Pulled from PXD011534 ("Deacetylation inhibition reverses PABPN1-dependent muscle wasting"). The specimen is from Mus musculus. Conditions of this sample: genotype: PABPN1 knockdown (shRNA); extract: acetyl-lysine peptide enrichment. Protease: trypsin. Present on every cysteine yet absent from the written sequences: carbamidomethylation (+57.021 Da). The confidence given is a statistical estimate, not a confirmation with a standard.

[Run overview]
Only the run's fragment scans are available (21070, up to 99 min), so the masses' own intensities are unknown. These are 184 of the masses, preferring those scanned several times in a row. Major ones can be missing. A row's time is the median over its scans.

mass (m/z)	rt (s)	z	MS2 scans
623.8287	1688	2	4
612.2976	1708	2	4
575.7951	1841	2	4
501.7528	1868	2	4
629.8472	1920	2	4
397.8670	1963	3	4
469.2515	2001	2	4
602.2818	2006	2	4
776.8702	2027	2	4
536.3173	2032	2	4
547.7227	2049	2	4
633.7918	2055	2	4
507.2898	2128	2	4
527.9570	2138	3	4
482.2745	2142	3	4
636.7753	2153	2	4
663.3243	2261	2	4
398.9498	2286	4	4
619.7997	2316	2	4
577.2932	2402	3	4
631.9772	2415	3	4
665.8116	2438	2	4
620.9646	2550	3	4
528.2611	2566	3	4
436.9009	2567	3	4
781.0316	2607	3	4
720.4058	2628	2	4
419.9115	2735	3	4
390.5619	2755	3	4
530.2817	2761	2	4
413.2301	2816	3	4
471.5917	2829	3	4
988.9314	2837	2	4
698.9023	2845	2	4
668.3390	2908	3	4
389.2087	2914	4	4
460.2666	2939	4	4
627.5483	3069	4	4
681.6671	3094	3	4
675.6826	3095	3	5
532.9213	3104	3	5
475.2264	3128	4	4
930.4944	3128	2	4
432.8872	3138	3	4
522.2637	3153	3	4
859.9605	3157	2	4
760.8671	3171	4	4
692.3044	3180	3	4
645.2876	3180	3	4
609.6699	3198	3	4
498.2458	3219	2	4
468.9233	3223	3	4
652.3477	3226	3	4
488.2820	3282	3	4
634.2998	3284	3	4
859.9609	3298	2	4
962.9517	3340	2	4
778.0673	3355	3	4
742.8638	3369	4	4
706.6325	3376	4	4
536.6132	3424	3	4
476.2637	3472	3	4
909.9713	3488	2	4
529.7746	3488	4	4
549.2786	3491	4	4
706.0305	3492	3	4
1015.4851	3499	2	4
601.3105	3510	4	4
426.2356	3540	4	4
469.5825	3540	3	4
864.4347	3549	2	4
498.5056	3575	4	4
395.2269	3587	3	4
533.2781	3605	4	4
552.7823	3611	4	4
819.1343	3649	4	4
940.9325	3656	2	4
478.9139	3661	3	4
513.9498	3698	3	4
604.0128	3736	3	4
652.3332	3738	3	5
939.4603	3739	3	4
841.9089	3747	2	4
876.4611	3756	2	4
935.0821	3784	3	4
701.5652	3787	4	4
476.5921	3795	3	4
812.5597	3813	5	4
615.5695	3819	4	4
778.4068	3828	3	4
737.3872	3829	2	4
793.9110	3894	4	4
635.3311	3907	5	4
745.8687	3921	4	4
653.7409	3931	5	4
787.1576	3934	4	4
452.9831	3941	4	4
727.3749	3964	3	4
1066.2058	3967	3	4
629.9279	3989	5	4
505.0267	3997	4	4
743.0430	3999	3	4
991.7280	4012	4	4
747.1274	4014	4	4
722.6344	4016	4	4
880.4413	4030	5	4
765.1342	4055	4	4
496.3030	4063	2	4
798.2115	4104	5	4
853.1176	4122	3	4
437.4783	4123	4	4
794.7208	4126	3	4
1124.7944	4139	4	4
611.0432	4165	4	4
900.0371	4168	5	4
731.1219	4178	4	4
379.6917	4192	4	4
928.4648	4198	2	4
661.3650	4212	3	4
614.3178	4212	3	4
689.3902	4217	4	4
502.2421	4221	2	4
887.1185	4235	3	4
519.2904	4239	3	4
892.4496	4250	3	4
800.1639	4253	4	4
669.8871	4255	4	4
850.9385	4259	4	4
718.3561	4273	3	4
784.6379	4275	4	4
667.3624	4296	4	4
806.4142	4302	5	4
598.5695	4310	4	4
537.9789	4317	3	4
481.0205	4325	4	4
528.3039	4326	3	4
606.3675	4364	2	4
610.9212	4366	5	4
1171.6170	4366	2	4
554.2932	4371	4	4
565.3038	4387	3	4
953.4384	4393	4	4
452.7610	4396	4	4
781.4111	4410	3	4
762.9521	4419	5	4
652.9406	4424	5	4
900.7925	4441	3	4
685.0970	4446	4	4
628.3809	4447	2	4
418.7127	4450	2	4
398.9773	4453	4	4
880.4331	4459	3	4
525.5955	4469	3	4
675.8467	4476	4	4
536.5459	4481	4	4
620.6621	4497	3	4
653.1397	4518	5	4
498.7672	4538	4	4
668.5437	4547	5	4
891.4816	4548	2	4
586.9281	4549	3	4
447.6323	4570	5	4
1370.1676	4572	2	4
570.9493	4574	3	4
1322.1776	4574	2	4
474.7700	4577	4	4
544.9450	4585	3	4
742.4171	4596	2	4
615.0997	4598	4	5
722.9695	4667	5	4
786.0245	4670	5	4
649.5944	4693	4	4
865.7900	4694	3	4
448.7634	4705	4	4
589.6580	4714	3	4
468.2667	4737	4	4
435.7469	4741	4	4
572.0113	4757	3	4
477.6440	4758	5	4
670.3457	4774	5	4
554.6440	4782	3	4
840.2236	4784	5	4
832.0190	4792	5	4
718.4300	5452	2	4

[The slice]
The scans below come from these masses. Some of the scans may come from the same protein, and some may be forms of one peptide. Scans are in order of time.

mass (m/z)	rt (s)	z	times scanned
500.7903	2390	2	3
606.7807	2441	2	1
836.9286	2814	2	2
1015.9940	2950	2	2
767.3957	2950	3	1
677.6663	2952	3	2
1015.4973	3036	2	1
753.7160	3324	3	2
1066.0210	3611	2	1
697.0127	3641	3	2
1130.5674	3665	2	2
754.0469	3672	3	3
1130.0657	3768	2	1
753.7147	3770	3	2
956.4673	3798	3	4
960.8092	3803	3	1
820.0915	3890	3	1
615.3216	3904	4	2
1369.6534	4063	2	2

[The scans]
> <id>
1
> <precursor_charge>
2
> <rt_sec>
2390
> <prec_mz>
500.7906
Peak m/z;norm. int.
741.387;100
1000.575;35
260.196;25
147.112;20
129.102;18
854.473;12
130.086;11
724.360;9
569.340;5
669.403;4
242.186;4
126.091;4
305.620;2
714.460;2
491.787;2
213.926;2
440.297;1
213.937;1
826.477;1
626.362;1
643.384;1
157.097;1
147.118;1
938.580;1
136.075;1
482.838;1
Peak identities: {"y1 +K": 147.112, "y2 +L": 260.196, "b3 +RK(+42.01)L": 440.297, "b4 +E": 569.340, "b5 +G": 626.362, "b6 +D": 741.387, "b7 +L": 854.473, "y1-H2O": 129.102, "y1-NH3": 130.086, "y2-H2O": 242.186, "b6-NH3": 724.360, "a7": 826.477, "prec-H2O++": 491.787, "prec": 1000.575, "immonium K(ac)-NH3": 126.091}
Proposed peptide: RK(+42.01)LEGDLK
Match confidence: high, 90%

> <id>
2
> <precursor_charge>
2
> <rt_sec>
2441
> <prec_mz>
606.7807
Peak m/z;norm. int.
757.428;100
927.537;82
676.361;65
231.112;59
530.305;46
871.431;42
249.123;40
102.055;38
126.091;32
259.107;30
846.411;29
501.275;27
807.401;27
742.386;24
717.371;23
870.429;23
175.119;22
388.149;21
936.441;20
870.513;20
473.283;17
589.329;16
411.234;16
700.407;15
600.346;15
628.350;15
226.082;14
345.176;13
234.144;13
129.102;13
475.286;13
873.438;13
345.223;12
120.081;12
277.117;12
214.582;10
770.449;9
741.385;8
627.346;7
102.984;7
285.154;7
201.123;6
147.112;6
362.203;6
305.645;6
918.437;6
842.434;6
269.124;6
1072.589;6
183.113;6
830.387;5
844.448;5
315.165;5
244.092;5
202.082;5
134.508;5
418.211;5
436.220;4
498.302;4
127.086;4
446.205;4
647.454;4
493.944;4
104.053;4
Peak identities: {"y1 +K": 147.112, "y2 +S": 234.144, "y3 +Q": 362.203, "y4 +L": 475.286, "y5 +N": 589.329, "y6 +S": 676.361, "y7 +M": 807.401, "y8 +E": 936.441, "b2 +EF": 277.117, "y1-H2O": 129.102, "y3-NH3": 345.176, "y8-H2O": 918.437, "b2-H2O": 259.107, "b3-H2O": 388.149, "a1": 102.055, "a2": 249.123, "SNL internal": 315.165, "MSNL internal": 446.205, "immonium M": 104.053, "immonium F": 120.081}
Proposed peptide: EFEMSNLQSK
Match confidence: very high, 99%

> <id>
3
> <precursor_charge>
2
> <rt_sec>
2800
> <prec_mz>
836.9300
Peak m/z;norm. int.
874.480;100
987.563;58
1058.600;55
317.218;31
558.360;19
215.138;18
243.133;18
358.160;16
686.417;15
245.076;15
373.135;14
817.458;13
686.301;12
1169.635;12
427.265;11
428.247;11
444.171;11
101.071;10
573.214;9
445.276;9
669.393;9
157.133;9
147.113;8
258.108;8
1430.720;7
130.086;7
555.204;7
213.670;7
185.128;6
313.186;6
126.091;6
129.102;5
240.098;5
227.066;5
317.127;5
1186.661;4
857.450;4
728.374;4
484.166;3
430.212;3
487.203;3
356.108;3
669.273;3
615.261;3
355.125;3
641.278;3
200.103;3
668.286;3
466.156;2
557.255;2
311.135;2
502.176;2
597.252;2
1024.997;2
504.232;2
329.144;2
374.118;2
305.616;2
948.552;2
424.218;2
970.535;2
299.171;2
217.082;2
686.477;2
Peak identities: {"y1 +K": 147.113, "y2 +K(+42.01)": 317.218, "y3 +Q": 445.276, "y4 +L": 558.360, "y5 +Q": 686.417, "y6 +M": 817.458, "y7 +G": 874.480, "y8 +L": 987.563, "y9 +A": 1058.600, "y10 +Q": 1186.661, "y12 +DE": 1430.720, "b2 +IE": 243.133, "b3 +D": 358.160, "b4 +E": 487.203, "b5 +Q": 615.261, "b6 +A": 686.301, "y1-H2O": 129.102, "y1-NH3": 130.086, "y3-H2O": 427.265, "y3-NH3": 428.247, "y5-NH3": 669.393, "y7-NH3": 857.450, "y8-NH3": 970.535, "y10-NH3": 1169.635, "b5-H2O": 597.252, "b6-H2O": 668.286, "b6-NH3": 669.273, "a2": 215.138, "AL-CO internal": 157.133, "AL internal": 185.128, "QA internal": 200.103, "ED-CO internal": 217.082, "ED-H2O internal": 227.066, "EQ-H2O internal": 240.098, "ED internal": 245.076, "EQ internal": 258.108, "QK(+42.01) internal": 299.171, "EQA-H2O internal": 311.135, "QAL internal": 313.186, "GMQ internal": 317.127, "EQA internal": 329.144, "DEQ-H2O internal": 355.125, "EDE-H2O internal": 356.108, "DEQ internal": 373.135, "EDE internal": 374.118, "LGMQ internal": 430.212, "DEQA internal": 444.171, "EDEQ internal": 502.176, "immonium Q": 101.071, "immonium K(ac)-NH3": 126.091}
Proposed peptide: IEDEQALGMQLQK(+42.01)K
Match confidence: very high, 99%

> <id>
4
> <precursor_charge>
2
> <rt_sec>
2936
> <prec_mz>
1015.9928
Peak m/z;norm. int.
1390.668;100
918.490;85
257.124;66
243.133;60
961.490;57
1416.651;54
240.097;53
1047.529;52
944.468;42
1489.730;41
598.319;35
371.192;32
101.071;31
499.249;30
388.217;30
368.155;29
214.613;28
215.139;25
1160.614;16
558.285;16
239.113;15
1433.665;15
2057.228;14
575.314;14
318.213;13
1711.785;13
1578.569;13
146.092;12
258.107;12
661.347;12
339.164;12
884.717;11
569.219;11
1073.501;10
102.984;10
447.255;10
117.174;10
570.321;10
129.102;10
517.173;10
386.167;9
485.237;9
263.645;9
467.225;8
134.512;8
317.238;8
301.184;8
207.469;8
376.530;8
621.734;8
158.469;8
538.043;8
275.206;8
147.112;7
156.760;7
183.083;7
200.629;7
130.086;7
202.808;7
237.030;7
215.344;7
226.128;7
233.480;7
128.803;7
Peak identities: {"y1 +K": 147.112, "y2 +K(+43.01)": 318.213, "y3 +E": 447.255, "y4 +Q": 575.314, "y8": 961.490, "y12": 1433.665, "b2 +LE": 243.133, "b3 +Q": 371.192, "b4 +Q": 499.249, "b5 +V": 598.319, "y1-H2O": 129.102, "y1-NH3": 130.086, "y2-NH3": 301.184, "y4-NH3": 558.285, "y8-NH3": 944.468, "y9-NH3": 1073.501, "y12-NH3": 1416.651, "a2": 215.139, "a5": 570.321, "EQQ-H2O internal": 368.155, "EQQ internal": 386.167, "EQQV internal": 485.237, "immonium Q": 101.071}
Proposed peptide: LEQQVDDLEGSLEQEK(+43.01)K
Match confidence: high, 85%

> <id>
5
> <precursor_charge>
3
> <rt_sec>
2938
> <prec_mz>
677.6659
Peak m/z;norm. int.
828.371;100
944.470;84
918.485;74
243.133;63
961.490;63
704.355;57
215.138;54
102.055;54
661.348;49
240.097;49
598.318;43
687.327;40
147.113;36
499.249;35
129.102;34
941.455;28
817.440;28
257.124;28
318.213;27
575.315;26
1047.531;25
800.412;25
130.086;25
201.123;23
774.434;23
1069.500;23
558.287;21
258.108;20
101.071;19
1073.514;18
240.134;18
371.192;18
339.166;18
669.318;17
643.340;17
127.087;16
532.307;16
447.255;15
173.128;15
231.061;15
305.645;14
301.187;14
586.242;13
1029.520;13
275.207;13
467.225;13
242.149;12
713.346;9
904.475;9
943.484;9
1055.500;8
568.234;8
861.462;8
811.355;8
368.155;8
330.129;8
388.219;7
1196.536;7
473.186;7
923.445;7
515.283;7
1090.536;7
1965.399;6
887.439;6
Same neutral mass as scan 4, at another charge and at about the same time. Recurring here: that scan's b3, b4, b5, y1, y2, y3, y4 and y8.
Peak identities: {"y1 +K": 147.113, "y2 +K(+43.01)": 318.213, "y3 +E": 447.255, "y4 +Q": 575.315, "y5 +E": 704.355, "y6 +L": 817.440, "y7 +S": 904.475, "y8 +G": 961.490, "y9 +E": 1090.536, "b2 +LE": 243.133, "b3 +Q": 371.192, "b4 +Q": 499.249, "b5 +V": 598.318, "b6 +D": 713.346, "b7 +D": 828.371, "b8 +L": 941.455, "y1-H2O": 129.102, "y1-NH3": 130.086, "y2-NH3": 301.187, "y4-NH3": 558.287, "y5-NH3": 687.327, "y6-NH3": 800.412, "y7-NH3": 887.439, "y8-H2O": 943.484, "y8-NH3": 944.470, "y9-NH3": 1073.514, "b8-H2O": 923.445, "b11-H2O": 1196.536, "a2": 215.138, "SL-CO internal": 173.128, "SL internal": 201.123, "DD internal": 231.061, "EQ-H2O internal": 240.097, "QQ internal": 257.124, "EQ internal": 258.108, "VDD internal": 330.129, "DDLE internal": 473.186, "immonium Q": 101.071, "immonium E": 102.055}
Proposed peptide: LEQQVDDLEGSLEQEK(+43.01)K
Match confidence: high, 90%

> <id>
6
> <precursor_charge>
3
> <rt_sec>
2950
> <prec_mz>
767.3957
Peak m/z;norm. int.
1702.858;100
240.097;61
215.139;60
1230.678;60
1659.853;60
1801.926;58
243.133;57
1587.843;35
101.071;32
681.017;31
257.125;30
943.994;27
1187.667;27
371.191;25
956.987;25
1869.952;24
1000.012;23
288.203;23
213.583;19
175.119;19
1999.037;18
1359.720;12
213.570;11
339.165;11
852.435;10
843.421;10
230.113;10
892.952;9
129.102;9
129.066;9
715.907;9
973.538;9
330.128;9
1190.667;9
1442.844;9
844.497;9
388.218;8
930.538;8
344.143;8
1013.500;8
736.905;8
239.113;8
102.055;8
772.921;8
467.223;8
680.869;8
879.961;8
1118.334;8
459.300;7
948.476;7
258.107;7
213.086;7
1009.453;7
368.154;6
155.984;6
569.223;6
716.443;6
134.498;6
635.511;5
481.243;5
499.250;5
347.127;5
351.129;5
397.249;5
Peak identities: {"y1 +R": 175.119, "y2 +L": 288.203, "y3 +K(+43.01)": 459.300, "y5 +EK": 716.443, "y6 +Q": 844.497, "y7 +E": 973.538, "y10 +GSL": 1230.678, "y11 +E": 1359.720, "y12++ +L": 736.905, "y13 +D": 1587.843, "y14 +D": 1702.858, "y15 +V": 1801.926, "b2 +LE": 243.133, "b3 +Q": 371.191, "b4 +Q": 499.250, "y14-NH3++": 843.421, "y15-NH3++": 892.952, "y16-NH3++": 956.987, "b4-H2O": 481.243, "a2": 215.139, "EQ-CO internal": 230.113, "EQ-H2O internal": 240.097, "QQ internal": 257.125, "EQ internal": 258.107, "VDD internal": 330.128, "DDL internal": 344.143, "immonium Q": 101.071, "immonium E": 102.055}
Proposed peptide: LEQQVDDLEGSLEQEKK(+43.01)LR
Match confidence: low, 40%
Runners-up: LEQQVDDLEGSLEQEKK(+43.01)IR (low, 40%); LEQQVDDLEGSLEQEK(+43.01)KLR (very low, 5%)

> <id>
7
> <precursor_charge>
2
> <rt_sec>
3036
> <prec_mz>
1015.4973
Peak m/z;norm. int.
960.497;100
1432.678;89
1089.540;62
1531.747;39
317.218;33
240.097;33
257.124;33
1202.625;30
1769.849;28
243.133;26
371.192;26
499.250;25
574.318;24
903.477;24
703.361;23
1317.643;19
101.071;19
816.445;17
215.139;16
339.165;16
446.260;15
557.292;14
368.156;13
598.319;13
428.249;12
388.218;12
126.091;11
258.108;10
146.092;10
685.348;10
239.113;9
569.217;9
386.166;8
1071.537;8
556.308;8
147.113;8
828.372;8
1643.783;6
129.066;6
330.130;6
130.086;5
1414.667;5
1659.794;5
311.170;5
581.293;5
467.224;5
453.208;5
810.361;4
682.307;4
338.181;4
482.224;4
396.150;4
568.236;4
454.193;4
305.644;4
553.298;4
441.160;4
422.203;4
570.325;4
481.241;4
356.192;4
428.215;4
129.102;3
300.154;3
Compared with scan 4, this peptide measures about 0.99 Da lighter. Shared peaks include scan 4's b2, b3, b4, b5 and y1. Moved by the same mass: that scan's y2 to 317.218, y3 to 446.260, y4 to 574.318, y8 to 960.497, y12 to 1432.678.
Peak identities: {"y1 +K": 147.113, "y2 +K(+42.01)": 317.218, "y3 +E": 446.260, "y4 +Q": 574.318, "y5 +E": 703.361, "y6 +L": 816.445, "y7 +S": 903.477, "y8 +G": 960.497, "y9 +E": 1089.540, "y10 +L": 1202.625, "y11 +D": 1317.643, "y12 +D": 1432.678, "y13 +V": 1531.747, "y14 +Q": 1659.794, "b2 +LE": 243.133, "b3 +Q": 371.192, "b4 +Q": 499.250, "b5 +V": 598.319, "b7 +DD": 828.372, "y1-H2O": 129.102, "y1-NH3": 130.086, "y3-H2O": 428.249, "y4-H2O": 556.308, "y4-NH3": 557.292, "y5-H2O": 685.348, "y9-H2O": 1071.537, "y12-H2O": 1414.667, "y15-H2O": 1769.849, "b4-H2O": 481.241, "b4-NH3": 482.224, "b5-NH3": 581.293, "b7-H2O": 810.361, "a2": 215.139, "a5": 570.325, "EQ-H2O internal": 240.097, "QQ internal": 257.124, "EQ internal": 258.108, "EK(+42.01) internal": 300.154, "VDD internal": 330.130, "QQV internal": 356.192, "EQQ-H2O internal": 368.156, "EQQ internal": 386.166, "QEK(+42.01) internal": 428.215, "immonium Q": 101.071, "immonium K(ac)-NH3": 126.091}
Proposed peptide: LEQQVDDLEGSLEQEK(+42.01)K
Match confidence: very high, 99%

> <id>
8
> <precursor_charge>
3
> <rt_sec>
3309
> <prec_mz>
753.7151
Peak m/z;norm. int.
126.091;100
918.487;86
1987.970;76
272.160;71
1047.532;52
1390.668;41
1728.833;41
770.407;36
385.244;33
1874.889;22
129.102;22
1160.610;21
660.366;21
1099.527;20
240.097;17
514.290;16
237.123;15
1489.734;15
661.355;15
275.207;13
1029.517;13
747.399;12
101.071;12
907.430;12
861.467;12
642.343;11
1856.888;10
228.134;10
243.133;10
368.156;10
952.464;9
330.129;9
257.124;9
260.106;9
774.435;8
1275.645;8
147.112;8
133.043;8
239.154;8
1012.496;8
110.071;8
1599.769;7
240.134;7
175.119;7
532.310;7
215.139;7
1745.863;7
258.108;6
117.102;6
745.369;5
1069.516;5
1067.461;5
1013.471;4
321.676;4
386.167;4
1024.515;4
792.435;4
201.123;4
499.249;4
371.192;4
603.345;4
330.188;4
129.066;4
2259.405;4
Peak identities: {"y1 +K": 147.112, "y2 +K": 275.207, "y4 +QE": 532.310, "y5 +E": 661.355, "y6 +L": 774.435, "y7 +S": 861.467, "y8 +G": 918.487, "y9 +E": 1047.532, "y10 +L": 1160.610, "y11 +D": 1275.645, "y12 +D": 1390.668, "y13 +V": 1489.734, "y13++": 745.369, "y15 +QQ": 1745.863, "y16 +E": 1874.889, "y17 +L": 1987.970, "b2 +TK(+42.01)": 272.160, "b3 +L": 385.244, "b4 +E": 514.290, "b5 +Q": 642.343, "b5++": 321.676, "b6 +Q": 770.407, "b9 +VDD": 1099.527, "y1-H2O": 129.102, "y9-H2O": 1029.517, "y14-H2O": 1599.769, "y15-NH3": 1728.833, "y16-H2O": 1856.888, "SL internal": 201.123, "LE-CO internal": 215.139, "QV internal": 228.134, "EQ-H2O internal": 240.097, "LE internal": 243.133, "QQ internal": 257.124, "EQ internal": 258.108, "VDD internal": 330.129, "EQQ-H2O internal": 368.156, "LEQ internal": 371.192, "EQQ internal": 386.167, "LEQQ internal": 499.249, "immonium Q": 101.071, "immonium K(ac)-NH3": 126.091}
Proposed peptide: TK(+42.01)LEQQVDDLEGSLEQEKK
Match confidence: high, 90%
Runners-up: (+42.01)-TKLEQQVDDLEGSLEQEKK (very low, 5%)

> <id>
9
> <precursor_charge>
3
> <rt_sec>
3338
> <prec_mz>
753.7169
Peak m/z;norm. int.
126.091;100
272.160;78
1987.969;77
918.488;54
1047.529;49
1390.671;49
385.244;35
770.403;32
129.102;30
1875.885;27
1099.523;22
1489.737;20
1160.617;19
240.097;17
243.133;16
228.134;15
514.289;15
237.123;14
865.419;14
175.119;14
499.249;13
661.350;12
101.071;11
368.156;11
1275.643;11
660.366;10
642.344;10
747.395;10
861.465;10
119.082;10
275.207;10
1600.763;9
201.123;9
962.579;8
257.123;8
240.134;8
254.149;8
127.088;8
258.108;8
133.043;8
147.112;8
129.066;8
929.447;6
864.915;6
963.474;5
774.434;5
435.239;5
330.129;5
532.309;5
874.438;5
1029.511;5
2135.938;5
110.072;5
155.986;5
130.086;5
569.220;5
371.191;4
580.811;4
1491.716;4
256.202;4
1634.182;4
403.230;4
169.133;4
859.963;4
The same precursor as scan 8 and at about the same time. Shared peaks include that scan's y7, y8, y9, y10, y11, y12, y13 and y17.
Peak identities: {"y1 +K": 147.112, "y2 +K": 275.207, "y4 +QE": 532.309, "y5 +E": 661.350, "y6 +L": 774.434, "y7 +S": 861.465, "y8 +G": 918.488, "y9 +E": 1047.529, "y10 +L": 1160.617, "y10++": 580.811, "y11 +D": 1275.643, "y12 +D": 1390.671, "y13 +V": 1489.737, "y17": 1987.969, "b2 +TK(+42.01)": 272.160, "b3 +L": 385.244, "b4 +E": 514.289, "b5 +Q": 642.344, "b6 +Q": 770.403, "b7++ +V": 435.239, "b9 +DD": 1099.523, "y1-H2O": 129.102, "y1-NH3": 130.086, "y9-H2O": 1029.511, "y14-NH3": 1600.763, "y15-NH3++": 864.915, "b2-H2O": 254.149, "SL internal": 201.123, "QV internal": 228.134, "EQ-H2O internal": 240.097, "LE internal": 243.133, "QQ internal": 257.123, "EQ internal": 258.108, "VDD internal": 330.129, "LEQ internal": 371.191, "LEQQ internal": 499.249, "immonium Q": 101.071, "immonium K(ac)-NH3": 126.091}
Proposed peptide: TK(+42.01)LEQQVDDLEGSLEQEKK
Match confidence: high, 85%
Runners-up: (+42.01)-TKLEQQVDDLEGSLEQEKK (very low, 15%)

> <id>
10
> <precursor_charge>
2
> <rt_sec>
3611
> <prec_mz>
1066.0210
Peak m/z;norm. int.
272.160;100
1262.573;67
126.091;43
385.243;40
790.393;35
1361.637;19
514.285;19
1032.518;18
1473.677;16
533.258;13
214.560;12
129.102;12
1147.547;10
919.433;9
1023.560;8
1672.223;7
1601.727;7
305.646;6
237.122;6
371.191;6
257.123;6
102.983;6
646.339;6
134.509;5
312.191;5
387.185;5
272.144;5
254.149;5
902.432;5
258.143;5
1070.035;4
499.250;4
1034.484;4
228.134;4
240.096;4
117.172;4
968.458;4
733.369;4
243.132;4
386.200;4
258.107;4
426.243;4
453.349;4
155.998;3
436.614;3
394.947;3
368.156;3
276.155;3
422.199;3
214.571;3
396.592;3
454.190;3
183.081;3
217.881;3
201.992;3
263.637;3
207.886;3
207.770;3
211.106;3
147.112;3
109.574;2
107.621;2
Relative to scan 8, this peptide measures about 128.10 Da lighter. Shared peaks include scan 8's b2, b3, b4 and y1. Moved by the same mass: scan 8's y5 to 533.258 (y4 here), y6 to 646.339 (y5 here), y7 to 733.369 (y6 here), y8 to 790.393 (y7 here), y9 to 919.433 (y8 here).
Peak identities: {"y1 +K": 147.112, "y2 +E": 276.155, "y4 +EQ": 533.258, "y5 +L": 646.339, "y6 +S": 733.369, "y7 +G": 790.393, "y8 +E": 919.433, "y9 +L": 1032.518, "y10 +D": 1147.547, "y11 +D": 1262.573, "y12 +V": 1361.637, "b2 +TK(+42.01)": 272.160, "b3 +L": 385.243, "b4 +E": 514.285, "y1-H2O": 129.102, "y2-H2O": 258.143, "y3-H2O": 386.200, "y3-NH3": 387.185, "b2-H2O": 254.149, "QV internal": 228.134, "EQ-H2O internal": 240.096, "LE internal": 243.132, "QQ internal": 257.123, "EQ internal": 258.107, "LEQ internal": 371.191, "LEQQ internal": 499.250, "immonium K(ac)-NH3": 126.091}
Proposed peptide: TK(+42.01)LEQQVDDLEGSLEQEK
Match confidence: very high, 99%

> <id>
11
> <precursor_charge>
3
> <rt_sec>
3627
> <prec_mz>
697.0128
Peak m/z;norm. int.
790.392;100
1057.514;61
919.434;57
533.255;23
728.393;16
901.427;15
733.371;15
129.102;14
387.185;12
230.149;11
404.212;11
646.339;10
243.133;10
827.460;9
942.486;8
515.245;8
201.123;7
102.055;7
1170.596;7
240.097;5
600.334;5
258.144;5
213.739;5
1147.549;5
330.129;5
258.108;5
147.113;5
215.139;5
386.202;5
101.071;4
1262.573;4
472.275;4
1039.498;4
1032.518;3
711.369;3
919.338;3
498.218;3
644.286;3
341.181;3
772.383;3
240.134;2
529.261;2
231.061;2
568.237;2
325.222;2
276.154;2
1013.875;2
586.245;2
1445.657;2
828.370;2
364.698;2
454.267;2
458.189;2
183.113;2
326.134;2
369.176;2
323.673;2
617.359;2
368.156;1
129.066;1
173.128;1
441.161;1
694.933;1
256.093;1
Relative to scan 10, this peptide measures about 42.01 Da lighter. Recurring here: scan 10's y4, y5, y6, y7, y8, y9, y10 and y11. Shifted by that mass: scan 10's b2 to 230.149, b4 to 472.275.
Peak identities: {"y1 +K": 147.113, "y2 +E": 276.154, "y3 +Q": 404.212, "y4 +E": 533.255, "y5 +L": 646.339, "y5++": 323.673, "y6 +S": 733.371, "y7 +G": 790.392, "y8 +E": 919.434, "y9 +L": 1032.518, "y10 +D": 1147.549, "y11 +D": 1262.573, "b2 +TK": 230.149, "b4 +LE": 472.275, "b5 +Q": 600.334, "b6 +Q": 728.393, "b6++": 364.698, "b7 +V": 827.460, "b8 +D": 942.486, "b9 +D": 1057.514, "b9++": 529.261, "b10 +L": 1170.596, "y1-H2O": 129.102, "y2-H2O": 258.144, "y3-H2O": 386.202, "y3-NH3": 387.185, "y4-H2O": 515.245, "y7-H2O": 772.383, "y8-H2O": 901.427, "b3-H2O": 325.222, "b4-H2O": 454.267, "b6-NH3": 711.369, "b9-H2O": 1039.498, "SL-CO internal": 173.128, "SL-H2O internal": 183.113, "SL internal": 201.123, "LE-CO internal": 215.139, "DD internal": 231.061, "EQ-H2O internal": 240.097, "LE internal": 243.133, "EQ internal": 258.108, "VDD internal": 330.129, "QVDD internal": 458.189, "immonium Q": 101.071, "immonium E": 102.055}
Proposed peptide: TKLEQQVDDLEGSLEQEK
Match confidence: very high, 99%

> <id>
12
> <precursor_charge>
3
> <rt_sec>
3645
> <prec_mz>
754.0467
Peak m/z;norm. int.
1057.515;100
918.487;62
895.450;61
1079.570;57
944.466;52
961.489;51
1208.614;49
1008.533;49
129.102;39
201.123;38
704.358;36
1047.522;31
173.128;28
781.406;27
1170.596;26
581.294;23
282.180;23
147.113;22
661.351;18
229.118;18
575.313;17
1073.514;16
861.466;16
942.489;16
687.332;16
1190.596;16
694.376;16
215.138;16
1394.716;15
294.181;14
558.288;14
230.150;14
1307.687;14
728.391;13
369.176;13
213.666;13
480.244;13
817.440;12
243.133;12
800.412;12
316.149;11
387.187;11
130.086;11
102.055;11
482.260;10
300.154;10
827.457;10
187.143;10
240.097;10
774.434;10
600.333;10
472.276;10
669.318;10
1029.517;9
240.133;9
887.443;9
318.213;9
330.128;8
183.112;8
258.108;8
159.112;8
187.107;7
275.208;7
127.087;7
Relative to scan 5, this peptide measures about 229.14 Da heavier. Recurring here: scan 5's y1, y2, y4, y5, y6 and y8. Shifted by that mass: that scan's b2 to 472.276 (b4 here), b3 to 600.333 (b5 here), b4 to 728.391 (b6 here), b5 to 827.457 (b7 here), b6 to 942.489 (b8 here).
Peak identities: {"y1 +K": 147.113, "y2 +K(+43.01)": 318.213, "y4 +QE": 575.313, "y5 +E": 704.358, "y6 +L": 817.440, "y8 +GS": 961.489, "b2 +TK": 230.150, "b4 +LE": 472.276, "b5 +Q": 600.333, "b6 +Q": 728.391, "b7 +V": 827.457, "b8 +D": 942.489, "b9 +D": 1057.515, "b10 +L": 1170.596, "y1-H2O": 129.102, "y1-NH3": 130.086, "y4-NH3": 558.288, "y5-NH3": 687.332, "y6-NH3": 800.412, "y7-NH3": 887.443, "y8-NH3": 944.466, "y9-NH3": 1073.514, "a9": 1029.517, "LEG internal": 300.154, "VDD internal": 330.128, "LEGS internal": 387.187, "immonium E": 102.055}
Proposed peptide: TKLEQQVDDLEGSLEQEK(+43.01)K
Match confidence: high, 90%

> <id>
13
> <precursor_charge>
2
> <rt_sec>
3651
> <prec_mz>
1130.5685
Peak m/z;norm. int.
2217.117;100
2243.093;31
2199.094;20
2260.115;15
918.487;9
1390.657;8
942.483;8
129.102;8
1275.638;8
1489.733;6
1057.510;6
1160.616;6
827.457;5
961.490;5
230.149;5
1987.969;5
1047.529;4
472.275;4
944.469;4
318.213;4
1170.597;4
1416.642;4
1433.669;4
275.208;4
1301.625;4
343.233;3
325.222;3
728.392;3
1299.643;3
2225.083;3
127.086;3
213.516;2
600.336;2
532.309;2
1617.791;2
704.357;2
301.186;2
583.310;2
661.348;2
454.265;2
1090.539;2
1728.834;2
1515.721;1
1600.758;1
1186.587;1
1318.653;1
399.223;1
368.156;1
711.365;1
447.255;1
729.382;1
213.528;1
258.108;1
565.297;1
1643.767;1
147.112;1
The same neutral mass as scan 12, in a different charge state and at about the same time. The peaks in common include that scan's b7, b8, b9, b10, y1, y2, y5 and y8.
Peak identities: {"y1 +K": 147.112, "y2 +K(+43.01)": 318.213, "y3 +E": 447.255, "y5 +EQ": 704.357, "y8 +GSL": 961.490, "y9 +E": 1090.539, "y11 +DL": 1318.653, "y12 +D": 1433.669, "b2 +TK": 230.149, "b3 +L": 343.233, "b4 +E": 472.275, "b5 +Q": 600.336, "b6 +Q": 728.392, "b7 +V": 827.457, "b8 +D": 942.483, "b9 +D": 1057.510, "b10 +L": 1170.597, "b11 +E": 1299.643, "y1-H2O": 129.102, "y2-NH3": 301.186, "y8-NH3": 944.469, "y10-NH3": 1186.587, "y11-NH3": 1301.625, "y12-NH3": 1416.642, "y13-NH3": 1515.721, "y14-NH3": 1643.767, "b3-H2O": 325.222, "b4-H2O": 454.265, "b5-NH3": 583.310, "b6-NH3": 711.365, "prec": 2260.115}
Proposed peptide: TKLEQQVDDLEGSLEQEK(+43.01)K
Match confidence: high, 85%

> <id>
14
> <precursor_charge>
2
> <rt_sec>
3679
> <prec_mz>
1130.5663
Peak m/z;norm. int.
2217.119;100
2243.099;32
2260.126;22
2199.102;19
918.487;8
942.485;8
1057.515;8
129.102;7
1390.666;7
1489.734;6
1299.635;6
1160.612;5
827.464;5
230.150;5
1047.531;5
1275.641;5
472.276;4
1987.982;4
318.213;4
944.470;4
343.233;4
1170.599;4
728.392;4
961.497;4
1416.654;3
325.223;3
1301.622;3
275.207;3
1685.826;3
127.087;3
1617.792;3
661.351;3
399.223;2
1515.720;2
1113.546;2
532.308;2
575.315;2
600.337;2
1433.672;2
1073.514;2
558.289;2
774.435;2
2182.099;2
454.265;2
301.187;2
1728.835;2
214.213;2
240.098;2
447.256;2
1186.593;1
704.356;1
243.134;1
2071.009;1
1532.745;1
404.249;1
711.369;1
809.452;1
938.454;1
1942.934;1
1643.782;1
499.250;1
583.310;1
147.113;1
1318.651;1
Same neutral mass as scan 12, at another charge. The peaks in common include that scan's b8, b9, b10, y1, y2, y4, y5 and y8.
Peak identities: {"y1 +K": 147.113, "y2 +K(+43.01)": 318.213, "y3 +E": 447.256, "y4 +Q": 575.315, "y5 +E": 704.356, "y8 +GSL": 961.497, "y11 +DLE": 1318.651, "y12 +D": 1433.672, "y13 +V": 1532.745, "b2 +TK": 230.150, "b3 +L": 343.233, "b4 +E": 472.276, "b5 +Q": 600.337, "b6 +Q": 728.392, "b7 +V": 827.464, "b8 +D": 942.485, "b9 +D": 1057.515, "b10 +L": 1170.599, "b11 +E": 1299.635, "b15": 1685.826, "b17 +QE": 1942.934, "y1-H2O": 129.102, "y2-NH3": 301.187, "y4-NH3": 558.289, "y8-NH3": 944.470, "y9-NH3": 1073.514, "y10-NH3": 1186.593, "y11-NH3": 1301.622, "y12-NH3": 1416.654, "y13-NH3": 1515.720, "y14-NH3": 1643.782, "b3-H2O": 325.223, "b4-H2O": 454.265, "b5-NH3": 583.310, "b6-NH3": 711.369, "b7-H2O": 809.452, "prec": 2260.126, "LEQQ internal": 499.250}
Proposed peptide: TKLEQQVDDLEGSLEQEK(+43.01)K
Match confidence: high, 90%

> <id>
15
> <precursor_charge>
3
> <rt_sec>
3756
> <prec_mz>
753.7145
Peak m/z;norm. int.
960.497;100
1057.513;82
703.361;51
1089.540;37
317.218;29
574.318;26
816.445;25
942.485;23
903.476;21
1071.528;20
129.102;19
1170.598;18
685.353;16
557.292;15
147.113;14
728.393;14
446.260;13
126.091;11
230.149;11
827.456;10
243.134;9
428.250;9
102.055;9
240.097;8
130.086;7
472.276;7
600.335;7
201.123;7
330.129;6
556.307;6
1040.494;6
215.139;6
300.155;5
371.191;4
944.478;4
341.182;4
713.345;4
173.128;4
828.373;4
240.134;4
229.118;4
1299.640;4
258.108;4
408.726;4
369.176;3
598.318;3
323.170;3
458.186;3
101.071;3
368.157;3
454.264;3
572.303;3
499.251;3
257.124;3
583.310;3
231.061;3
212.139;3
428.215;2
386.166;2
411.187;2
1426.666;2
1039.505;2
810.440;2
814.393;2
Relative to scan 7, this peptide measures about 229.14 Da heavier. Shared peaks include scan 7's y2, y3, y4, y5, y6, y7, y8 and y9. Shifted by that mass: that scan's b2 to 472.276 (b4 here), b3 to 600.335 (b5 here), b4 to 728.393 (b6 here), b5 to 827.456 (b7 here), b7 to 1057.513 (b9 here).
Peak identities: {"y1 +K": 147.113, "y2 +K(+42.01)": 317.218, "y3 +E": 446.260, "y4 +Q": 574.318, "y5 +E": 703.361, "y6 +L": 816.445, "y6++": 408.726, "y7 +S": 903.476, "y8 +G": 960.497, "y9 +E": 1089.540, "b2 +TK": 230.149, "b4 +LE": 472.276, "b5 +Q": 600.335, "b6 +Q": 728.393, "b7 +V": 827.456, "b8 +D": 942.485, "b9 +D": 1057.513, "b10 +L": 1170.598, "b11 +E": 1299.640, "y1-H2O": 129.102, "y1-NH3": 130.086, "y3-H2O": 428.250, "y4-H2O": 556.307, "y4-NH3": 557.292, "y5-H2O": 685.353, "y9-H2O": 1071.528, "b2-H2O": 212.139, "b4-H2O": 454.264, "b5-NH3": 583.310, "b7-NH3": 810.440, "b9-H2O": 1039.505, "b9-NH3": 1040.494, "b13-NH3": 1426.666, "b13-H2O++": 713.345, "SL-CO internal": 173.128, "SL internal": 201.123, "LE-CO internal": 215.139, "DL internal": 229.118, "DD internal": 231.061, "EQ-H2O internal": 240.097, "LE internal": 243.134, "QQ internal": 257.124, "EQ internal": 258.108, "EK(+42.01) internal": 300.155, "VDD internal": 330.129, "EQQ-H2O internal": 368.157, "LEQ internal": 371.191, "EQQ internal": 386.166, "QEK(+42.01) internal": 428.215, "QVDD internal": 458.186, "LEQQ internal": 499.251, "immonium Q": 101.071, "immonium E": 102.055, "immonium K(ac)-NH3": 126.091}
Proposed peptide: TKLEQQVDDLEGSLEQEK(+42.01)K
Match confidence: very high, 98%

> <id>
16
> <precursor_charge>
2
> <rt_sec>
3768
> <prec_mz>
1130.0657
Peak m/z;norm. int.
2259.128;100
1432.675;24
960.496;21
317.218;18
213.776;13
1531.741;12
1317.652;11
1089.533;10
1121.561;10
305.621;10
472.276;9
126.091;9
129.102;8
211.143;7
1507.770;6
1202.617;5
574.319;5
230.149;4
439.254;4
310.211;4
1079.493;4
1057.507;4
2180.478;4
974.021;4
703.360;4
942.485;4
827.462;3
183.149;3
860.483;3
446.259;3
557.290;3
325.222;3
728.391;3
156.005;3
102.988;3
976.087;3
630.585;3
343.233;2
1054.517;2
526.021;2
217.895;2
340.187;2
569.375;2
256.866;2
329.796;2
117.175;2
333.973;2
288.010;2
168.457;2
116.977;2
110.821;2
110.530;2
The same neutral mass as scan 15, in a different charge state and at about the same time. Recurring here: scan 15's b8, b9, y2, y3, y4, y5, y8 and y9.
Peak identities: {"y2 +K(+42.01)K": 317.218, "y3 +E": 446.259, "y4 +Q": 574.319, "y5 +E": 703.360, "y8 +GSL": 960.496, "y9 +E": 1089.533, "y10 +L": 1202.617, "y11 +D": 1317.652, "y12 +D": 1432.675, "y13 +V": 1531.741, "b2 +TK": 230.149, "b3 +L": 343.233, "b4 +E": 472.276, "b6 +QQ": 728.391, "b7 +V": 827.462, "b8 +D": 942.485, "b9 +D": 1057.507, "y1-H2O": 129.102, "y4-NH3": 557.290, "b3-H2O": 325.222, "prec-NH3++": 1121.561, "prec": 2259.128, "immonium K(ac)-NH3": 126.091}
Proposed peptide: TKLEQQVDDLEGSLEQEK(+42.01)K
Match confidence: very high, 99%

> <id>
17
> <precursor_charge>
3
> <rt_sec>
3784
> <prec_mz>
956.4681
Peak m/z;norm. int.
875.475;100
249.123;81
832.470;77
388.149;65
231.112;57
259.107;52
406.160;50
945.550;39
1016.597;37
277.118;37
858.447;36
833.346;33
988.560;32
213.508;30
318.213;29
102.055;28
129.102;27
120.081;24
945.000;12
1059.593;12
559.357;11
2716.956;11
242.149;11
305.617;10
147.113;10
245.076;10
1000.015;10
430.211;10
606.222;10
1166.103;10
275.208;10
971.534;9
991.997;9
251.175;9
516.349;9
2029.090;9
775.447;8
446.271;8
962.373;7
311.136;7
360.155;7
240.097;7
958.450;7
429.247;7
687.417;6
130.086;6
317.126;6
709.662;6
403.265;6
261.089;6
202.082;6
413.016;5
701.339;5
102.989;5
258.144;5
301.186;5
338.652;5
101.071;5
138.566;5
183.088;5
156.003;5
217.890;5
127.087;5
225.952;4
Peak identities: {"y1 +K": 147.113, "y2 +K(+43.01)": 318.213, "y3 +Q": 446.271, "y4 +L": 559.357, "y5 +Q": 687.417, "y7 +GM": 875.475, "y8 +L": 988.560, "y9 +A": 1059.593, "y16++": 945.000, "y20++": 1166.103, "b2 +EF": 277.118, "b3 +E": 406.160, "y1-H2O": 129.102, "y1-NH3": 130.086, "y2-NH3": 301.186, "y3-NH3": 429.247, "y7-NH3": 858.447, "y8-NH3": 971.534, "y17-H2O++": 1000.015, "b2-H2O": 259.107, "b3-H2O": 388.149, "b5-H2O": 606.222, "b7-H2O": 833.346, "a1": 102.055, "a2": 249.123, "SN internal": 202.082, "LQ internal": 242.149, "ED internal": 245.076, "EM internal": 261.089, "GMQ internal": 317.126, "LGMQ internal": 430.211, "immonium Q": 101.071, "immonium F": 120.081}
Proposed peptide: EFEMSNLQSKIEDEQALGMQLQK(+43.01)K
Match confidence: high, 90%

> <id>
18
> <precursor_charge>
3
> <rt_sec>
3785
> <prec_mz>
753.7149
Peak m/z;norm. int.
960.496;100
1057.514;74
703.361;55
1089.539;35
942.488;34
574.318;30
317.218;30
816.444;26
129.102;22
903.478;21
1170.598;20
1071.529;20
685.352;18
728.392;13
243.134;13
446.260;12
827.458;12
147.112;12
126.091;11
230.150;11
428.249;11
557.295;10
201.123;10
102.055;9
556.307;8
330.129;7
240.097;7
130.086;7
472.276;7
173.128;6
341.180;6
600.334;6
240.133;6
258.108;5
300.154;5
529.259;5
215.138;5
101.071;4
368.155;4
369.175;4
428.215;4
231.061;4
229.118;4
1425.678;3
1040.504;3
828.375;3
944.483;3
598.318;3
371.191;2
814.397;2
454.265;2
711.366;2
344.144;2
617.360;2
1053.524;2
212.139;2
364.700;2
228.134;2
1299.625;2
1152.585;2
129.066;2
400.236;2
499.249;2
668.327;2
Same precursor as scan 15 and at about the same time. Recurring here: that scan's y2, y3, y4, y5, y6, y7, y8 and y9.
Peak identities: {"y1 +K": 147.112, "y2 +K(+42.01)": 317.218, "y3 +E": 446.260, "y4 +Q": 574.318, "y5 +E": 703.361, "y6 +L": 816.444, "y7 +S": 903.478, "y8 +G": 960.496, "y9 +E": 1089.539, "b2 +TK": 230.150, "b4 +LE": 472.276, "b5 +Q": 600.334, "b6 +Q": 728.392, "b6++": 364.700, "b7 +V": 827.458, "b8 +D": 942.488, "b9 +D": 1057.514, "b9++": 529.259, "b10 +L": 1170.598, "y1-H2O": 129.102, "y1-NH3": 130.086, "y3-H2O": 428.249, "y4-H2O": 556.307, "y4-NH3": 557.295, "y5-H2O": 685.352, "y9-H2O": 1071.529, "b2-H2O": 212.139, "b4-H2O": 454.265, "b6-NH3": 711.366, "b10-H2O": 1152.585, "b13-H2O": 1425.678, "SL-CO internal": 173.128, "SL internal": 201.123, "LE-CO internal": 215.138, "QV internal": 228.134, "DL internal": 229.118, "DD internal": 231.061, "EQ-H2O internal": 240.097, "LE internal": 243.134, "EQ internal": 258.108, "EK(+42.01) internal": 300.154, "VDD internal": 330.129, "DDL internal": 344.144, "LEQ internal": 371.191, "QEK(+42.01) internal": 428.215, "LEQQ internal": 499.249, "immonium Q": 101.071, "immonium E": 102.055, "immonium K(ac)-NH3": 126.091}
Proposed peptide: TKLEQQVDDLEGSLEQEK(+42.01)K
Match confidence: very high, 99%

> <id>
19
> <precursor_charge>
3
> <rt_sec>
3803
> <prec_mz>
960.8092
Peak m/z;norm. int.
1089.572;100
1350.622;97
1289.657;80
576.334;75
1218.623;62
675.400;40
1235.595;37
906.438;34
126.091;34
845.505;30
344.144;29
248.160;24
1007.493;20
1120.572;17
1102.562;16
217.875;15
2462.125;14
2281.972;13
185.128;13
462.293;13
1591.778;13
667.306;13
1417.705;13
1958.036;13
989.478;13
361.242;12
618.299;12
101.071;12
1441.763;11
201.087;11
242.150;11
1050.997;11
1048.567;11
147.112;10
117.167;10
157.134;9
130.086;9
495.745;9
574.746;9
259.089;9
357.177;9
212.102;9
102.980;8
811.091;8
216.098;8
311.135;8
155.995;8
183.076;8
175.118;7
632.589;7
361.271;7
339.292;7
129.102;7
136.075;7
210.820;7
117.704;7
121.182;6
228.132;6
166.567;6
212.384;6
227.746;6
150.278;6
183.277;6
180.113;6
Peak identities: {"y1 +K": 147.112, "y2 +T": 248.160, "y3 +L": 361.242, "y4 +T": 462.293, "y5 +N": 576.334, "y6 +V": 675.400, "y7 +K(+42.01)": 845.505, "y9 +ED": 1089.572, "y10 +E": 1218.623, "y11 +A": 1289.657, "y12 +Q": 1417.705, "b2 +AL": 185.128, "b8": 906.438, "b9 +T": 1007.493, "b10 +L": 1120.572, "b11 +D": 1235.595, "b11++": 618.299, "b12 +D": 1350.622, "b14 +LQ": 1591.778, "y1-H2O": 129.102, "y1-NH3": 130.086, "b9-H2O": 989.478, "b10-H2O": 1102.562, "b12-NH3++": 667.306, "a2": 157.134, "EA-H2O internal": 183.076, "EA internal": 201.087, "NT internal": 216.098, "LQ internal": 242.150, "EE internal": 259.089, "LDD internal": 344.144, "DLQ internal": 357.177, "immonium Q": 101.071, "immonium K(ac)-NH3": 126.091}
Proposed peptide: ALQEAHQQTLDDLQAEEDK(+42.01)VNTLTK
Match confidence: very high, 99%

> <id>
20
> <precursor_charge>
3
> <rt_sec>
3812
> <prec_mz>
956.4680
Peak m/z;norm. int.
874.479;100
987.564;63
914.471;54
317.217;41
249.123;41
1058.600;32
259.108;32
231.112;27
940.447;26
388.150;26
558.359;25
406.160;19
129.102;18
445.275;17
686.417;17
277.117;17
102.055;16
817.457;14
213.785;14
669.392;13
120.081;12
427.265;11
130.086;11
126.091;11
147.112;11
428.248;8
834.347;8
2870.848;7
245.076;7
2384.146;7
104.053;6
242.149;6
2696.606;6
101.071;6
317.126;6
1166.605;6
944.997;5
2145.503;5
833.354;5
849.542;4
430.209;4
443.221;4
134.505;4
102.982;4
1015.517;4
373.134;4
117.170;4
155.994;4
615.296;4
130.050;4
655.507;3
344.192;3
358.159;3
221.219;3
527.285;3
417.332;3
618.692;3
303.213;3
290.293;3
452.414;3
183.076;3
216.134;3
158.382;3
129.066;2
Peak identities: {"y1 +K": 147.112, "y2 +K(+42.01)": 317.217, "y3 +Q": 445.275, "y4 +L": 558.359, "y5 +Q": 686.417, "y6 +M": 817.457, "y7 +G": 874.479, "y8 +L": 987.564, "y9 +A": 1058.600, "b2 +EF": 277.117, "b3 +E": 406.160, "y1-H2O": 129.102, "y1-NH3": 130.086, "y3-H2O": 427.265, "y3-NH3": 428.248, "y5-NH3": 669.392, "b2-H2O": 259.108, "b3-H2O": 388.150, "b7-H2O": 833.354, "a1": 102.055, "a2": 249.123, "SK internal": 216.134, "LQ internal": 242.149, "ED internal": 245.076, "GMQ internal": 317.126, "QSK internal": 344.192, "IED internal": 358.159, "DEQ internal": 373.134, "LGMQ internal": 430.209, "SNLQ internal": 443.221, "immonium Q": 101.071, "immonium M": 104.053, "immonium F": 120.081, "immonium K(ac)-NH3": 126.091}
Proposed peptide: EFEMSNLQSKIEDEQALGMQLQK(+42.01)K with an M+1 precursor
Match confidence: high, 85%

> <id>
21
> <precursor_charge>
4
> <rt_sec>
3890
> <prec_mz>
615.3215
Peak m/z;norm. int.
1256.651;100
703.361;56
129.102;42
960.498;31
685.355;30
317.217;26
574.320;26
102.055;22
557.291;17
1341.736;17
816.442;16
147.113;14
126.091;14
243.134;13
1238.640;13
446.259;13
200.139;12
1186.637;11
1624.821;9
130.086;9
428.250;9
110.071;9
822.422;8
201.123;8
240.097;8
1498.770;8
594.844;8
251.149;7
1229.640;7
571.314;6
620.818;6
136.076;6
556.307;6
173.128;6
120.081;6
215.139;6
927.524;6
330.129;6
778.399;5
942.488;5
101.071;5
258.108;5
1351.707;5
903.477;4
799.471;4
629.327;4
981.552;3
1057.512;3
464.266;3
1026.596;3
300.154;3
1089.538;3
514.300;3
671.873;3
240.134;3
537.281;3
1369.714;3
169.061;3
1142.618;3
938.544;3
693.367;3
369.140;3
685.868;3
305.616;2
Compared with scan 18, the neutral mass is about 199.13 Da heavier. Recurring here: that scan's y2, y3, y4, y5, y6, y7, y8 and y9. Shifted by that mass, divided by the ion's charge: scan 18's b5 to 799.471 (b7 here), b6 to 927.524 (b8 here), b6++ to 464.266 (b8++ here), b7 to 1026.596 (b9 here), b9 to 1256.651 (b11 here).
Peak identities: {"y1 +K": 147.113, "y2 +K(+42.01)": 317.217, "y3 +E": 446.259, "y4 +Q": 574.320, "y5 +E": 703.361, "y6 +L": 816.442, "y7 +S": 903.477, "y8 +G": 960.498, "y9 +E": 1089.538, "b2 +AK": 200.139, "b7": 799.471, "b8 +Q": 927.524, "b8++": 464.266, "b9 +V": 1026.596, "b10++ +D": 571.314, "b11 +D": 1256.651, "b13 +LE": 1498.770, "b14++ +G": 778.399, "y1-H2O": 129.102, "y1-NH3": 130.086, "y3-H2O": 428.250, "y4-H2O": 556.307, "y4-NH3": 557.291, "y5-H2O": 685.355, "y8-H2O": 942.488, "b11-H2O": 1238.640, "b12-H2O": 1351.707, "b15-H2O": 1624.821, "prec++": 1229.640, "SL-CO internal": 173.128, "SL internal": 201.123, "LE-CO internal": 215.139, "EQ-H2O internal": 240.097, "LE internal": 243.134, "EQ internal": 258.108, "EK(+42.01) internal": 300.154, "VDD internal": 330.129, "immonium Q": 101.071, "immonium E": 102.055, "immonium K(ac)-NH3": 126.091}
Proposed peptide: AKTKLEQQVDDLEGSLEQEK(+42.01)K
Match confidence: very high, 99%

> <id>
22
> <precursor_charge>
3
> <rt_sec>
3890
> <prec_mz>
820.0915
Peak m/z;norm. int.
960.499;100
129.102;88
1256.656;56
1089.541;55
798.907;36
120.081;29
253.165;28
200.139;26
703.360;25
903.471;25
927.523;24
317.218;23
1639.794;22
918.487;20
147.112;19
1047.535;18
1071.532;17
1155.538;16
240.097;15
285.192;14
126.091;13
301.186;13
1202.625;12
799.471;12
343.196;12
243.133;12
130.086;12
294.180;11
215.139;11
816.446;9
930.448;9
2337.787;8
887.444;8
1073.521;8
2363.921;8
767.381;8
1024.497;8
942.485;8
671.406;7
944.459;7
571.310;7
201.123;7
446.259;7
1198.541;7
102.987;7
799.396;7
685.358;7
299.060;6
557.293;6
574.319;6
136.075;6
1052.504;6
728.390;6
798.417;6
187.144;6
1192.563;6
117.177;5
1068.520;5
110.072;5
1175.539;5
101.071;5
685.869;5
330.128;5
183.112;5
Same neutral mass as scan 21, in a different charge state and at about the same time. The peaks in common include that scan's y2, y3, y4, y5, y6, y7, y8 and y9.
Peak identities: {"y1 +K": 147.112, "y2 +K(+42.01)": 317.218, "y3 +E": 446.259, "y4 +Q": 574.319, "y5 +E": 703.360, "y6 +L": 816.446, "y7 +S": 903.471, "y8 +G": 960.499, "y9 +E": 1089.541, "y10 +L": 1202.625, "b2 +AK": 200.139, "b3 +T": 301.186, "b6 +KLE": 671.406, "b7 +Q": 799.471, "b8 +Q": 927.523, "b10++ +VD": 571.310, "b11 +D": 1256.656, "b19++": 1071.532, "y1-H2O": 129.102, "y1-NH3": 130.086, "y4-NH3": 557.293, "y8-H2O": 942.485, "b2-NH3": 183.112, "SL internal": 201.123, "LE-CO internal": 215.139, "LE internal": 243.133, "VDD internal": 330.128, "immonium Q": 101.071, "immonium K(ac)-NH3": 126.091}
Proposed peptide: AKTKLEQQVDDLEGSLEQEK(+42.01)K
Match confidence: very high, 99%

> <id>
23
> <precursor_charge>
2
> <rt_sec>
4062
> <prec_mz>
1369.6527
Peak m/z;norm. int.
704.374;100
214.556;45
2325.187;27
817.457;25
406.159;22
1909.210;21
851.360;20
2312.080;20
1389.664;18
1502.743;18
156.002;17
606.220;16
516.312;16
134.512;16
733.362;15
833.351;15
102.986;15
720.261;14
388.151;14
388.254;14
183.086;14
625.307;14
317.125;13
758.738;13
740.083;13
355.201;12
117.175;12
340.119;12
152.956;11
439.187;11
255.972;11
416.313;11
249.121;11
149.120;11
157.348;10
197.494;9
Peak identities: {"y3 +LQK": 388.254, "y4 +Q": 516.312, "y6 +GM": 704.374, "y7 +L": 817.457, "y12": 1389.664, "y13 +I": 1502.743, "b3 +EFE": 406.159, "b7": 851.360, "b3-H2O": 388.151, "b5-H2O": 606.220, "b6-H2O": 720.261, "b7-H2O": 833.351, "a2": 249.121, "GMQ internal": 317.125}
Proposed peptide: EFEMSNLQSK(+42.01)IEDEQALGMQLQK
Match confidence: high, 90%

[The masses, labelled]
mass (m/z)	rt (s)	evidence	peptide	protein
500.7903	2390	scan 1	RK(+42.01)LEGDLK	Myh4 (or a close relative)
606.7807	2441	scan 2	EFEMSNLQSK	Myh4 (or a close relative)
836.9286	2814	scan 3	IEDEQALGMQLQK(+42.01)K	Myh4 (or a close relative)
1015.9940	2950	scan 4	LEQQVDDLEGSLEQEK(+43.01)K	Myh4 (or a close relative)
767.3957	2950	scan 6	LEQQVDDLEGSLEQEKK(+43.01)LR (site uncertain)	Myh4 (or a close relative)
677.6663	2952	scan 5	LEQQVDDLEGSLEQEK(+43.01)K	Myh4 (or a close relative)
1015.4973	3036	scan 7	LEQQVDDLEGSLEQEK(+42.01)K	Myh4 (or a close relative)
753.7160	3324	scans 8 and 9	TK(+42.01)LEQQVDDLEGSLEQEKK (site uncertain)	Myh4 (or a close relative)
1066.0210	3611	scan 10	TK(+42.01)LEQQVDDLEGSLEQEK	Myh4 (or a close relative)
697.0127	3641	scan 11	TKLEQQVDDLEGSLEQEK	Myh4 (or a close relative)
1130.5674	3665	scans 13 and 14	TKLEQQVDDLEGSLEQEK(+43.01)K	Myh4 (or a close relative)
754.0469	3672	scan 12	TKLEQQVDDLEGSLEQEK(+43.01)K	Myh4 (or a close relative)
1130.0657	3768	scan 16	TKLEQQVDDLEGSLEQEK(+42.01)K	Myh4 (or a close relative)
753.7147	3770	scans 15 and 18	TKLEQQVDDLEGSLEQEK(+42.01)K	Myh4 (or a close relative)
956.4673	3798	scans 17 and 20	EFEMSNLQSKIEDEQALGMQLQK(+43.01)K	Myh4 (or a close relative)
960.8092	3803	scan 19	ALQEAHQQTLDDLQAEEDK(+42.01)VNTLTK	Myh4 (or a close relative)
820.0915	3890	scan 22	AKTKLEQQVDDLEGSLEQEK(+42.01)K	Myh4 (or a close relative)
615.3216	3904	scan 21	AKTKLEQQVDDLEGSLEQEK(+42.01)K	Myh4 (or a close relative)
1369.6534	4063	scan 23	EFEMSNLQSK(+42.01)IEDEQALGMQLQK	Myh4 (or a close relative)

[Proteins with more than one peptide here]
- Scans 1, 2, 3, 4, 5, 6, 7, 8, 9, 10, 11, 12, 13, 14, 15, 16, 17, 18, 19, 20, 21, 22 and 23: 11 peptides of Myosin-4 (Myh4, Q5SX39). These scans cover residues 1002-1049, 1057-1064 and 1088-1111 of its 1939 residues. Each could also come from a close relative.